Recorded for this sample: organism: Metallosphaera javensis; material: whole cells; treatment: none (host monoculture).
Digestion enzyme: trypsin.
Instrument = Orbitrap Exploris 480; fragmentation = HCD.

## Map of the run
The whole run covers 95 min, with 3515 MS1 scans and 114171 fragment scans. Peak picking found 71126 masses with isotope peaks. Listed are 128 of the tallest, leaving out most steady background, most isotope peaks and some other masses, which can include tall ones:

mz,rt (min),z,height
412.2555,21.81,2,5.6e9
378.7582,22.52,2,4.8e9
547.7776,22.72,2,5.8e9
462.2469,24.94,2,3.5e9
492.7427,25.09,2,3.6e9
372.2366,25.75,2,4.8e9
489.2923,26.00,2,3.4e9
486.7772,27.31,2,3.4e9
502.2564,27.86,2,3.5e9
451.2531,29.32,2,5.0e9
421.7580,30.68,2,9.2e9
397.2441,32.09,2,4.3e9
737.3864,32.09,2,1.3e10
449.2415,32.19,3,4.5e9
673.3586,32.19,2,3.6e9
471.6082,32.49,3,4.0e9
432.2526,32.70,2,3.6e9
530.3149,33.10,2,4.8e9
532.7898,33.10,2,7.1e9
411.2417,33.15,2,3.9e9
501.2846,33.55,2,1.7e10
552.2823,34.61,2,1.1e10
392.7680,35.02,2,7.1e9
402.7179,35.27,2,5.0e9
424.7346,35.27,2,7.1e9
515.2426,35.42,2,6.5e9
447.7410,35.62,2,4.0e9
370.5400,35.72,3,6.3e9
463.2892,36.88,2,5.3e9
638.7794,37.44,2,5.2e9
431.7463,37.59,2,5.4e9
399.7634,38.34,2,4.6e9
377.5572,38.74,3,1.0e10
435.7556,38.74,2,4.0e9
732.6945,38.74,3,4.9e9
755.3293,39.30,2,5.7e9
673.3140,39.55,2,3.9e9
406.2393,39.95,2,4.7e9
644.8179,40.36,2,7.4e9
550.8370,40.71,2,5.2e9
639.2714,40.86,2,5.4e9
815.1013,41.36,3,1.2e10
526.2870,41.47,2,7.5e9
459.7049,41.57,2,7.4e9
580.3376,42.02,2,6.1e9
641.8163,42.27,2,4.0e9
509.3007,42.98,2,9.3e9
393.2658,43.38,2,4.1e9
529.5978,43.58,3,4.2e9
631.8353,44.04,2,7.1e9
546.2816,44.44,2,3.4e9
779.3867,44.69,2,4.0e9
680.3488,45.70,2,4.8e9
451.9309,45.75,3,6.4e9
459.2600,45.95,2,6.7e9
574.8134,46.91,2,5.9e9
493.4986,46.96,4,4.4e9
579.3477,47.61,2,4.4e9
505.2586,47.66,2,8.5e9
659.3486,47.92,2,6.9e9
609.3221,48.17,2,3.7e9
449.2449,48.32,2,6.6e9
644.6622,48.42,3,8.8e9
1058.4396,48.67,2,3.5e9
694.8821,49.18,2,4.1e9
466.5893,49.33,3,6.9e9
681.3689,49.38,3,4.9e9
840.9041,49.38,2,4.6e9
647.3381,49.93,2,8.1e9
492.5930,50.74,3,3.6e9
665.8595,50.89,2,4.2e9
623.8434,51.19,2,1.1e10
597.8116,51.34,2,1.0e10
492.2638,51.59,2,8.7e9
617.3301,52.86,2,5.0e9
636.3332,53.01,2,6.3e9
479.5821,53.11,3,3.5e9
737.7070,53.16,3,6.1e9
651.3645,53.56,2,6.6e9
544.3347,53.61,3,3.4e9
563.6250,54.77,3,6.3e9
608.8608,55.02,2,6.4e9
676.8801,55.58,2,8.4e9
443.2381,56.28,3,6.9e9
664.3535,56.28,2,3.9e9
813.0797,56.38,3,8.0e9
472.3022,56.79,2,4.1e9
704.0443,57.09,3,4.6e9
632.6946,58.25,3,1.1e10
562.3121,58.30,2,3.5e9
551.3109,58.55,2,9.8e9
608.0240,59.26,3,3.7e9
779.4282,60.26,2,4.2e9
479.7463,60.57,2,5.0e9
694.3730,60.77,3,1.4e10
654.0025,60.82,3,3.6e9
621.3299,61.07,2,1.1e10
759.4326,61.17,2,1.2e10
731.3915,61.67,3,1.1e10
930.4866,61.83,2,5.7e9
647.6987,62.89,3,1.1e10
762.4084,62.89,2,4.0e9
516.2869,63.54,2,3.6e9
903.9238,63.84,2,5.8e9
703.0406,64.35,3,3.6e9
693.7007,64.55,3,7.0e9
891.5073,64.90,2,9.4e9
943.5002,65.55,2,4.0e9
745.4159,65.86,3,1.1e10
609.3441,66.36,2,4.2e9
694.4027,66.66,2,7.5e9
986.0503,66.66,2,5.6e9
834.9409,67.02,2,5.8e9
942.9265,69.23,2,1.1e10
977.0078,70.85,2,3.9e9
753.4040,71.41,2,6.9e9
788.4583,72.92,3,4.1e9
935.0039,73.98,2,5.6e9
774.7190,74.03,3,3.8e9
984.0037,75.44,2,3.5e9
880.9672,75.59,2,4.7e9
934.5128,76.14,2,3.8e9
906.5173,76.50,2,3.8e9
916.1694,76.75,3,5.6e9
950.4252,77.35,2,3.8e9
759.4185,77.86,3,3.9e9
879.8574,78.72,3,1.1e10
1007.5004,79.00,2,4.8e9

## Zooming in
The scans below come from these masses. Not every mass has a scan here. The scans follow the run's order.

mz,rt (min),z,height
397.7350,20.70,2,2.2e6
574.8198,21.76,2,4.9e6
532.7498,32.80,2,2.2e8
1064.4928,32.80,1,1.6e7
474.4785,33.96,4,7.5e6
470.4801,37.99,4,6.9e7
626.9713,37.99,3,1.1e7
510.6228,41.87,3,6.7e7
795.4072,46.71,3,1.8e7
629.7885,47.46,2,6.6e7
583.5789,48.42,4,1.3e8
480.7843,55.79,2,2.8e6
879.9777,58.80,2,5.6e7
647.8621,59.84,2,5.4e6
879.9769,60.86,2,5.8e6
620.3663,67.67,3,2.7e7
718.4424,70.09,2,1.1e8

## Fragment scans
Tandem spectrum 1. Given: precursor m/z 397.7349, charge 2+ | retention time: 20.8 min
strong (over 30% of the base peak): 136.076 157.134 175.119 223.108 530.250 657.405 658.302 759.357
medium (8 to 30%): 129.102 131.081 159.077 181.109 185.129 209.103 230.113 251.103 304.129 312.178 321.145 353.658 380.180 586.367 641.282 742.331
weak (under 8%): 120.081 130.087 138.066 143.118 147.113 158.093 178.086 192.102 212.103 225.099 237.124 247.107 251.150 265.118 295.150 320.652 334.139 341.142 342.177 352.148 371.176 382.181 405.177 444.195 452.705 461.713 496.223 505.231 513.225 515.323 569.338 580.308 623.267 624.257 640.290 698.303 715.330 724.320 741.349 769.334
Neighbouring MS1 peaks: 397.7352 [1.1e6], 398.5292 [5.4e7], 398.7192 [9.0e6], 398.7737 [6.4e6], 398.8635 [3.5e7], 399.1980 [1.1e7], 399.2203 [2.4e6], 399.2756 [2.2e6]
Call: HAALNLR
Confidence: 0.95
Other possibilities: n/a
What each peak is:
158.093 y_1-NH3
175.119 y_1
181.109 a_2
209.103 b_2
569.338 y_5-NH3
586.367 y_5
657.405 y_6

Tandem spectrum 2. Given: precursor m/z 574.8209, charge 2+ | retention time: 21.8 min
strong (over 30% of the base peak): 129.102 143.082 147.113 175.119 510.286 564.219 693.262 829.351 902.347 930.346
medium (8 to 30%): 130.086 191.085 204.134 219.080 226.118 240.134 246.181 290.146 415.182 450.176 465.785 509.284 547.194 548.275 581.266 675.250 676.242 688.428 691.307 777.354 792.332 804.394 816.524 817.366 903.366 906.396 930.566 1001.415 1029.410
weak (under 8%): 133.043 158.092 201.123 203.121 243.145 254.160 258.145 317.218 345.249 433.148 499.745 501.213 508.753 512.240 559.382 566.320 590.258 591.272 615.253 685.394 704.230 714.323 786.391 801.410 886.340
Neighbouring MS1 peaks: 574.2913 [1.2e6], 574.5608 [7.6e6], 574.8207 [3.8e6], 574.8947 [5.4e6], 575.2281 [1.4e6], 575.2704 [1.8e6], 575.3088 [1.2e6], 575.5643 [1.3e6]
Call: SMNKETIVVK
Confidence: 0.99
Other possibilities: n/a
What each peak is:
129.102 y_1-H2O
130.086 y_1-NH3
147.113 y_1
191.085 a_2
219.080 b_2
246.181 y_2
345.249 y_3
465.785 y_8²⁺
559.382 y_5
590.258 b_5
688.428 y_6
691.307 b_6
786.391 b_7-H2O
804.394 b_7
816.524 y_7
930.566 y_8

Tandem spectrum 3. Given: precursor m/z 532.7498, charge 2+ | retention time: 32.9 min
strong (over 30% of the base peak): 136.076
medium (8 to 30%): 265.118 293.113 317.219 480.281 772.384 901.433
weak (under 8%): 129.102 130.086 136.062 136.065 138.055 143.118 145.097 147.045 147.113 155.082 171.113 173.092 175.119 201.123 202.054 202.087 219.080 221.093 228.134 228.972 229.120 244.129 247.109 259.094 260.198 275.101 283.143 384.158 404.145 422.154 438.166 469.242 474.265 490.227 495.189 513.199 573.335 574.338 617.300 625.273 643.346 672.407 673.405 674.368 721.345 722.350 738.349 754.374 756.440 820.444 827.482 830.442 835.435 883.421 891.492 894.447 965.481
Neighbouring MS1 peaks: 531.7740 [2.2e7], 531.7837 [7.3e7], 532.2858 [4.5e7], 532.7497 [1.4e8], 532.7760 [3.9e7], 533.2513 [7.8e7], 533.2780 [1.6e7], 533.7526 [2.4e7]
Call: YEEYYGIK
Confidence: 0.99
Other possibilities: n/a
What each peak is:
129.102 y_1-H2O
130.086 y_1-NH3
136.076 imm. Y
143.118 int(GI-CO)
147.113 y_1
171.113 int(GI)
221.093 int(YG)
259.094 int(EE)
260.198 y_2
265.118 a_2
275.101 b_2-H2O
293.113 b_2
317.219 y_3
384.158 int(YYG)
404.145 b_3-H2O
422.154 b_3
480.281 y_4
513.199 int(EYYG)
643.346 y_5
754.374 y_6-H2O
772.384 y_6
883.421 y_7-H2O
901.433 y_7
Probable second peptide in the scan: TAAM[+15.9949]VVAVER, 2+, precursor 531.78. Ions: b_2 173.092, y_1 175.119, b_3 244.129, y_4 474.265, y_5 573.335, y_6 672.407

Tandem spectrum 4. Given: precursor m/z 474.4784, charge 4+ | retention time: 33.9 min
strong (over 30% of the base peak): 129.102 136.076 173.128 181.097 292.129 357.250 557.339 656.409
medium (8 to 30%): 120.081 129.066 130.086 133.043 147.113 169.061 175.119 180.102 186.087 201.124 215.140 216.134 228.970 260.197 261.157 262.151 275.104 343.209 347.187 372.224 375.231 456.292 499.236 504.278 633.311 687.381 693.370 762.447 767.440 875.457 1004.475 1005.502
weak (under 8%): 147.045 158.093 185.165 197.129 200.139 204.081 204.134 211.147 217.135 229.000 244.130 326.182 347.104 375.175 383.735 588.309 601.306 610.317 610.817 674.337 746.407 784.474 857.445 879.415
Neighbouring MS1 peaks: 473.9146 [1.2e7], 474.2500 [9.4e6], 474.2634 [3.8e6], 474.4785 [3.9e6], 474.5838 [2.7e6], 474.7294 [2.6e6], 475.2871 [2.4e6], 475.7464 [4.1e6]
Call: LM[+15.9949]THLPFC[+57.0215]ADPSHPAGK
Confidence: 0.90
Other possibilities: n/a
What each peak is:
120.081 imm. F
129.102 y_1-H2O
130.086 y_1-NH3
133.043 imm. C(cam)
147.113 y_1
197.129 b_2-CH4SO
204.134 y_2
347.187 y_7²⁺
372.224 y_4
499.236 b_4
693.370 y_7

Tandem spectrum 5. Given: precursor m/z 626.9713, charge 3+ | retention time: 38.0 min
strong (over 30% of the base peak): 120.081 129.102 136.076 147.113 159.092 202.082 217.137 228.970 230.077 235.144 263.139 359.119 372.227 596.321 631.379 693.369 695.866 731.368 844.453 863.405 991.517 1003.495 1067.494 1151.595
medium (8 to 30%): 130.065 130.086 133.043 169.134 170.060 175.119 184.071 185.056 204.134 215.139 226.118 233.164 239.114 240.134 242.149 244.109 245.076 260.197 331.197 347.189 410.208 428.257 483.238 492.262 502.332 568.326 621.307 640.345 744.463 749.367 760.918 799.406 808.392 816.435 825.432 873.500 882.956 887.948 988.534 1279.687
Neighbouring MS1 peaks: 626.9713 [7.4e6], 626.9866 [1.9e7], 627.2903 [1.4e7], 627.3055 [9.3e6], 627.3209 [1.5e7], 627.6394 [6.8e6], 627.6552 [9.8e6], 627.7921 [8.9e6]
Relative to scan 4, the neutral mass is about 15.99 Da lighter. The peaks in common include scan 4's y_1, y_2 and y_4. Shifted by that mass: scan 4's b_4 to 483.238.
Call: LMTHLPFC[+57.0215]ADPSHPAGK
Confidence: 0.90
Other possibilities: n/a
What each peak is:
120.081 imm. F
129.102 y_1-H2O
130.086 y_1-NH3
133.043 imm. C(cam)
147.113 y_1
204.134 y_2
217.137 a_2
226.118 int(PAG)
347.189 b_6²⁺
372.227 y_4
483.238 b_4
492.262 y_5-NH3
568.326 a_5
596.321 b_5
621.307 precursor-NH3³⁺
693.369 b_6
808.392 y_8

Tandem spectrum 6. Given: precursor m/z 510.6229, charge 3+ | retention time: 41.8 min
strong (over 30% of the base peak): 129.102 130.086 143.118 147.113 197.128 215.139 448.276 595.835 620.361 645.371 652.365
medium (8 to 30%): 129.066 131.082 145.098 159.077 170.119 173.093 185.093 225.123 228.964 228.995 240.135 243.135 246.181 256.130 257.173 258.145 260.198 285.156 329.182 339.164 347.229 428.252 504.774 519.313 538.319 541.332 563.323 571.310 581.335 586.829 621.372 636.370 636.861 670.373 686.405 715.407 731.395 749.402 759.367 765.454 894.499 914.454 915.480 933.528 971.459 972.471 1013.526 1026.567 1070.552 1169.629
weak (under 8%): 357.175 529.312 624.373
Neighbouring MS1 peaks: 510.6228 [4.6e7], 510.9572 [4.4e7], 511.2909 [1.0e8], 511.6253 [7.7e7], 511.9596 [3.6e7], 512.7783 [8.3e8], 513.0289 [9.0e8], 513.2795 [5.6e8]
Call: TGVSRED[+14.0157]LAEVVIK
Confidence: 0.20
Other possibilities: TGVSRE[+14.0157]DLAEVVIK [0.10]; TGVSR[+14.0157]EDLAEVVIK [0.10]
These differ only in where the modification sits.
What each peak is (first sequence):
129.102 y_1-H2O
130.086 y_1-NH3
131.082 a_2
147.113 y_1
159.077 b_2
240.135 b_3-H2O
258.145 b_3
260.198 y_2
636.861 y_11²⁺
686.405 y_12²⁺
759.367 b_7

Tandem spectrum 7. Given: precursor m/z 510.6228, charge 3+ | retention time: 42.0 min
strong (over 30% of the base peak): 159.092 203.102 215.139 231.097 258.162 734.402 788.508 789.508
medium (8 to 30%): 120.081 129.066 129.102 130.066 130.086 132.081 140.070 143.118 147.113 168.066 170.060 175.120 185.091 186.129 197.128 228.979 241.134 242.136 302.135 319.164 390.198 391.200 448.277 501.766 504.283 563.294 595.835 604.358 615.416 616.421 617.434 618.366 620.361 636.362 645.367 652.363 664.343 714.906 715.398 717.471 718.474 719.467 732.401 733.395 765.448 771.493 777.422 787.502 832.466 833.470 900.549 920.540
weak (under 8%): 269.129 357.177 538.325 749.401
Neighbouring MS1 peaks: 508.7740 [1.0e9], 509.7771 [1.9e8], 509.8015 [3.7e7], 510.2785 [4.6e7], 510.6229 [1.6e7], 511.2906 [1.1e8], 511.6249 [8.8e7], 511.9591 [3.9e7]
Call: unassigned

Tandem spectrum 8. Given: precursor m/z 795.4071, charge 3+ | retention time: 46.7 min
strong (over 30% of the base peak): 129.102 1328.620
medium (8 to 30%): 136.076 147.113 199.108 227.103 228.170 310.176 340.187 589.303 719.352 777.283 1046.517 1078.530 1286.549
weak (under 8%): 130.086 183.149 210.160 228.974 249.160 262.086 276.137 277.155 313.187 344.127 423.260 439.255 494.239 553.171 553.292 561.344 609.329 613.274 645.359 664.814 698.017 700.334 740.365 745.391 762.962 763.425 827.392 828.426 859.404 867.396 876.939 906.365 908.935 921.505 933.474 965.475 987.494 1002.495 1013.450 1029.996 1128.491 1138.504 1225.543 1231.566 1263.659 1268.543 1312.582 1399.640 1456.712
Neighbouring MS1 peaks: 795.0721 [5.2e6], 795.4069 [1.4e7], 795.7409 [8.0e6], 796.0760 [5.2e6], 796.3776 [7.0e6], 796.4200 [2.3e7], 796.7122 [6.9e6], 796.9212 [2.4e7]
Call: unidentified

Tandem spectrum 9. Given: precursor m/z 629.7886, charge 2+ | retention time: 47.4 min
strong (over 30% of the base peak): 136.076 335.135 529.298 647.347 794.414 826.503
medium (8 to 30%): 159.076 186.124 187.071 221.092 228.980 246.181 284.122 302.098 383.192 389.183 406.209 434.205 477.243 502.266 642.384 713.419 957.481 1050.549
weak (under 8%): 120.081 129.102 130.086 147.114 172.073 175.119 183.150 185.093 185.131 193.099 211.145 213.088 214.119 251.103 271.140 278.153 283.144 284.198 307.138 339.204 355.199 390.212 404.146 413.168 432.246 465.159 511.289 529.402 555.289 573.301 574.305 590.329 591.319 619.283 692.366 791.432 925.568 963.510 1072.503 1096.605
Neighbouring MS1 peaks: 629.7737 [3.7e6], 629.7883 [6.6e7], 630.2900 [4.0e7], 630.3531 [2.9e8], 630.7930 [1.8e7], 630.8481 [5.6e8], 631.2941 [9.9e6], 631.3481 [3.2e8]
Call: DADYFGLSSQR
Confidence: 0.99
Other possibilities: n/a
What each peak is:
120.081 imm. F
136.076 imm. Y
159.076 a_2
175.119 y_1
187.071 b_2
302.098 b_3
390.212 y_3
465.159 b_4
477.243 y_4
573.301 y_5-NH3
590.329 y_5
647.347 y_6
794.414 y_7
957.481 y_8
1072.503 y_9
Probable second peptide in the scan: YGNVIAIPGEVK, 2+, precursor 630.35. Ions: y_1 147.114, b_2 221.092, y_2 246.181, b_3 335.135, y_4 432.246, b_4 434.205, y_5 529.298, y_6 642.384, y_7 713.419, y_8 826.503, y_9 925.568

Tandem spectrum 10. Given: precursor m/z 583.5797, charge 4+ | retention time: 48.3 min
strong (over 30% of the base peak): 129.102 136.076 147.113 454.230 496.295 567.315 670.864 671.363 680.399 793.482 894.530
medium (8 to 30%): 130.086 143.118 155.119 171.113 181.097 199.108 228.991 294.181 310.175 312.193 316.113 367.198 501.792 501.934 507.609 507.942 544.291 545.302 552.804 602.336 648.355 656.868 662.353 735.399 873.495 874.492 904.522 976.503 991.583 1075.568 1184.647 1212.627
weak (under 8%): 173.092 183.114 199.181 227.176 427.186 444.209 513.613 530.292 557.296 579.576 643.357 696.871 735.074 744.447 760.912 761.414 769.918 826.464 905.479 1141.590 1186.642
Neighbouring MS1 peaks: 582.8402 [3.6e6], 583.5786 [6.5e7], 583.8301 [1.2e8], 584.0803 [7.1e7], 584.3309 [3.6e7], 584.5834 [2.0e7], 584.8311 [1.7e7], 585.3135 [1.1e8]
Call: KAEDLLYK[+14.0157]EVHPTIIISGYK
Confidence: 0.65
Other possibilities: KAEDLLYKE[+14.0157]VHPTIIISGYK [0.20]
These differ only in where the modification sits.
What each peak is (first sequence):
129.102 y_1-H2O
130.086 y_1-NH3
136.076 imm. Y
147.113 y_1
171.113 int(PT-CO)
181.097 int(PT-H2O)
183.114 b_2-NH3
199.108 int(PT)
199.181 int(LL-CO)
227.176 int(LL)
294.181 int(PTI-H2O)
310.175 y_2
312.193 int(PTI)
316.113 int(AED)
367.198 y_3
427.186 b_4-NH3
444.209 b_4
454.230 y_4
496.295 y_9²⁺
513.613 b_13³⁺
544.291 b_9-NH3²⁺
552.804 b_9²⁺
557.296 b_5
567.315 y_5
602.336 b_10²⁺
662.353 b_11-NH3²⁺
670.864 b_11²⁺
671.363 b_11²⁺ 13C
680.399 y_6
735.074 y_19³⁺
760.912 b_13-H2O²⁺
761.414 b_13-H2O²⁺ 13C
769.918 b_13²⁺
793.482 y_7
826.464 b_14²⁺
874.492 b_15-NH3²⁺
894.530 y_8
991.583 y_9
1186.642 b_10-NH3

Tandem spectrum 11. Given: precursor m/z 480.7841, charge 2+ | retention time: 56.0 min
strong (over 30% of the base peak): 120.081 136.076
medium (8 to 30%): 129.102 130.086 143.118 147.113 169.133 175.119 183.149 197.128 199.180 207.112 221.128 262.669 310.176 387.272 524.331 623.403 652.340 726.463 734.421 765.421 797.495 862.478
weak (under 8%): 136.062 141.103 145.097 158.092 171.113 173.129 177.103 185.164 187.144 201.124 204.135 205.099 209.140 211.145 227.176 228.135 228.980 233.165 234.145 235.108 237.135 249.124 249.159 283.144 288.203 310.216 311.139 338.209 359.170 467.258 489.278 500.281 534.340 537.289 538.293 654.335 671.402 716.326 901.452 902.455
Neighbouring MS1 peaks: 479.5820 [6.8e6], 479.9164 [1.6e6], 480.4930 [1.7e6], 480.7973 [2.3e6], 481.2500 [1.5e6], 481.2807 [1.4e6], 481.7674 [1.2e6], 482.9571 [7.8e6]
Call: no reliable match

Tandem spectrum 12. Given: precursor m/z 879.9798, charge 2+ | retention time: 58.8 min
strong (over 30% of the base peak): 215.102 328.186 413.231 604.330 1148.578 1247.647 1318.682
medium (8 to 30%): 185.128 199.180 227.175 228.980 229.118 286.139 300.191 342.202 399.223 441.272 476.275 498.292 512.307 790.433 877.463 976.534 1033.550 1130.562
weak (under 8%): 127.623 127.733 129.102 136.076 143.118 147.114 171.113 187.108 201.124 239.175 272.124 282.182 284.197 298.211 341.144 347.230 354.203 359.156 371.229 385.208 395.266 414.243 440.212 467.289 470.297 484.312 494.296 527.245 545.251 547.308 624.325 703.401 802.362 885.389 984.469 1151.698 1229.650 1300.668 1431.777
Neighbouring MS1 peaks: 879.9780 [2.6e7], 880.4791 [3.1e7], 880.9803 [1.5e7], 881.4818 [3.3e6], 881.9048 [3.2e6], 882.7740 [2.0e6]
Call: VDLIAVDGVSSVGAETVK
Confidence: 0.99
Other possibilities: n/a
What each peak is:
129.102 y_1-H2O
143.118 int(AV-CO)
147.114 y_1
171.113 int(AV)
185.128 int(IA)
187.108 a_2
199.180 int(LI-CO)
201.124 int(TV)
215.102 b_2
227.175 int(LI)
229.118 int(DL)
272.124 int(VDG)
284.197 int(IAV)
286.139 int(AVD)
298.211 int(LIA)
300.191 a_3
328.186 b_3
342.202 int(DLI)
347.230 y_3
359.156 int(DGVS)
399.223 int(IAVD)
441.272 b_4
476.275 y_4
484.312 a_5
494.296 b_5-H2O
512.307 b_5
547.308 y_5
604.330 y_6
624.325 y_13²⁺
703.401 y_7
790.433 y_8
877.463 y_9
976.534 y_10
1033.550 y_11
1130.562 y_12-H2O
1148.578 y_12
1229.650 y_13-H2O
1247.647 y_13
1300.668 y_14-H2O
1318.682 y_14
1431.777 y_15

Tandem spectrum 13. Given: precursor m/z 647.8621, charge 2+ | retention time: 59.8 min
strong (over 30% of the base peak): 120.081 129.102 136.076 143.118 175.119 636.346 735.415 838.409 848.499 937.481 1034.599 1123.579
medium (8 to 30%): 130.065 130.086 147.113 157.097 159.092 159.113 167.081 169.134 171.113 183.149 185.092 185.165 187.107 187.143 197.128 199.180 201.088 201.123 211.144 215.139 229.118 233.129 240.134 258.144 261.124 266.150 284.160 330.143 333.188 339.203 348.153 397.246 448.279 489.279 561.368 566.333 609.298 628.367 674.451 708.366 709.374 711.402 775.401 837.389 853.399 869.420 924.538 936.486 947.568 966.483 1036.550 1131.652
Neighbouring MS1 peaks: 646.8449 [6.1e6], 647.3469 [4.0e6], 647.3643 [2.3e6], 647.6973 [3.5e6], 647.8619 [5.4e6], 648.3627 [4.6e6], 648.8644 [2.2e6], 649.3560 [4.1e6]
Call: YPSVLVFNVTR
Confidence: 0.99
Other possibilities: n/a
What each peak is:
120.081 imm. F
136.076 imm. Y
175.119 y_1
233.129 a_2
261.124 b_2
266.150 int(PSV-H2O)
284.160 int(PSV)
330.143 b_3-H2O
348.153 b_3
397.246 int(PSVL)
489.279 y_4
566.333 y_10²⁺
636.346 y_5
735.415 y_6
848.499 y_7
947.568 y_8
1034.599 y_9
1131.652 y_10

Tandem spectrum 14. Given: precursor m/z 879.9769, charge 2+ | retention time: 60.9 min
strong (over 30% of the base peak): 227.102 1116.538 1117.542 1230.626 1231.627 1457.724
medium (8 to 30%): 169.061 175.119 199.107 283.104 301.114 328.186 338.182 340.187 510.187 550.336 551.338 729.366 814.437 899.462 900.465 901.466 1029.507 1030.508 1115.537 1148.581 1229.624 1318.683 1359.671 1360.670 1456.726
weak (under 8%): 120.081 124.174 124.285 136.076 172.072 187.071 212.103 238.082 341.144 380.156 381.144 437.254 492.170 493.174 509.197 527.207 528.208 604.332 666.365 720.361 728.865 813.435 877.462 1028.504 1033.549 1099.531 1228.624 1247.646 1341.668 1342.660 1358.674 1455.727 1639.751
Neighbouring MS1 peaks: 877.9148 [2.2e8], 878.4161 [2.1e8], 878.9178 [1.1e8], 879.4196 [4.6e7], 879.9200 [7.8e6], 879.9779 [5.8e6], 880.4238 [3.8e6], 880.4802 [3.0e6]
The same precursor as scan 12, but 2 min later. The peaks in common include scan 12's b_3, y_6, y_9, y_11, y_12, y_13 and y_14.
Call: VDLIAVDGVSSVGAETVK
Confidence: 0.90
Other possibilities: n/a
What each peak is:
328.186 b_3
604.332 y_6
877.462 y_9
1033.549 y_11
1148.581 y_12
1230.626 y_13-NH3
1231.627 y_13-NH3 13C
1247.646 y_13
1318.683 y_14

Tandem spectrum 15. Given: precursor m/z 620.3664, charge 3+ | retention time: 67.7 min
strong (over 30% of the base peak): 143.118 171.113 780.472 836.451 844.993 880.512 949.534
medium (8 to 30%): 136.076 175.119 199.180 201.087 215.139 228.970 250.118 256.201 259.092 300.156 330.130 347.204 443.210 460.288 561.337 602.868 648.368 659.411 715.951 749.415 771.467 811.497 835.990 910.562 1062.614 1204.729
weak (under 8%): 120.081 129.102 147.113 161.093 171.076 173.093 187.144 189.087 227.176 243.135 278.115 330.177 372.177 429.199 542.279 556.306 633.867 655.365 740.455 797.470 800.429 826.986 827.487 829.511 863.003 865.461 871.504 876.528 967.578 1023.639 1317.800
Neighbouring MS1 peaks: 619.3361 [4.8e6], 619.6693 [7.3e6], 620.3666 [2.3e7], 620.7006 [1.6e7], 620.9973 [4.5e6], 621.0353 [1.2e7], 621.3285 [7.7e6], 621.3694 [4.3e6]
Call: VAEEIIK[+14.0157]ILSTSTIATR
Confidence: 0.90
Other possibilities: n/a
What each peak is:
143.118 a_2
161.093 int(ST-CO)
171.076 int(ST-H2O)
171.113 b_2
173.093 int(AT)
175.119 y_1
187.144 int(TI-CO)
189.087 int(ST)
199.180 int(II-CO)
201.087 int(AE)
215.139 int(TI)
227.176 int(II)
243.135 int(EI)
256.201 int(IK[+14.0157])
259.092 int(EE)
300.156 b_3
330.130 int(AEE)
330.177 y_3-NH3
347.204 y_3
372.177 int(EEI)
429.199 b_4
460.288 y_4
542.279 b_5
561.337 y_5
602.868 y_11²⁺
648.368 y_6
655.365 b_6
659.411 y_12²⁺
715.951 y_13²⁺
749.415 y_7
771.467 y_14-H2O²⁺
780.472 y_14²⁺
797.470 b_7
835.990 y_15-H2O²⁺
836.451 y_8
844.993 y_15²⁺
871.504 y_16-H2O²⁺
880.512 y_16²⁺
910.562 b_8
949.534 y_9
1023.639 b_9
1062.614 y_10
1204.729 y_11
1317.800 y_12

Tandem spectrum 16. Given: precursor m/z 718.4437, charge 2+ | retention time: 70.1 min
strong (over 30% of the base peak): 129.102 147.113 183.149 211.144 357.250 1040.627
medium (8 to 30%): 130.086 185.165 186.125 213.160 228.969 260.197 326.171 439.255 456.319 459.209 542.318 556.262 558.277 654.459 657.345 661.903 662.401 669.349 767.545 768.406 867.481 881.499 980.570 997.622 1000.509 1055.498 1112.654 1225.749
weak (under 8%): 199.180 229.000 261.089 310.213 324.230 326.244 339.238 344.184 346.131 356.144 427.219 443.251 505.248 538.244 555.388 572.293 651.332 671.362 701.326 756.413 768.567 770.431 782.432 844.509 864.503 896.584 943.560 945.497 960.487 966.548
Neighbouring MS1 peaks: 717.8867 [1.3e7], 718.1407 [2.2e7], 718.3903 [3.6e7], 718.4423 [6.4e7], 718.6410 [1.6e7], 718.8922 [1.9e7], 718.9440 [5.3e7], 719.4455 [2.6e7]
Call: LPLDTEIVVVPLK
Confidence: 0.99
Other possibilities: n/a
What each peak is:
129.102 y_1-H2O
130.086 y_1-NH3
147.113 y_1
183.149 a_2
185.165 int(IV-CO)
211.144 b_2
213.160 int(IV)
260.197 y_2
310.213 int(VPL)
324.230 b_3
326.171 int(PLD)
339.238 y_3-H2O
344.184 int(TEI)
357.250 y_3
427.219 int(PLDT)
439.255 b_4
443.251 int(TEIV)
456.319 y_4
459.209 int(LDTE)
555.388 y_5
556.262 int(PLDTE)
651.332 b_6-H2O
654.459 y_6
661.903 y_12²⁺
662.401 y_12²⁺ 13C
669.349 b_6
767.545 y_7
782.432 b_7
881.499 b_8
896.584 y_8
980.570 b_9
997.622 y_9
1112.654 y_10
1225.749 y_11

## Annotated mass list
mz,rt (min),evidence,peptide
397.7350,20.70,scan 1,HAALNLR
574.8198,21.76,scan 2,SMNKETIVVK
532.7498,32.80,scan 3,YEEYYGIK
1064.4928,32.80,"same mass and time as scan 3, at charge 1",YEEYYGIK
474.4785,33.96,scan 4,LM[+15.9949]THLPFC[+57.0215]ADPSHPAGK
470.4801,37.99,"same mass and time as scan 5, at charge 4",LMTHLPFC[+57.0215]ADPSHPAGK
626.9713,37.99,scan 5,LMTHLPFC[+57.0215]ADPSHPAGK
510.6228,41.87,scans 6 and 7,TGVSRED[+14.0157]LAEVVIK (only a guess)
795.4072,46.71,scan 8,unknown
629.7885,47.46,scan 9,DADYFGLSSQR
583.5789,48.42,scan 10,KAEDLLYK[+14.0157]EVHPTIIISGYK (site uncertain)
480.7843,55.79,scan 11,unknown
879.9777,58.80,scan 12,VDLIAVDGVSSVGAETVK
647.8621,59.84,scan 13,YPSVLVFNVTR
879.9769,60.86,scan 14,VDLIAVDGVSSVGAETVK
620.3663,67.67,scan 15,VAEEIIK[+14.0157]ILSTSTIATR
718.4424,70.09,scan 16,LPLDTEIVVVPLK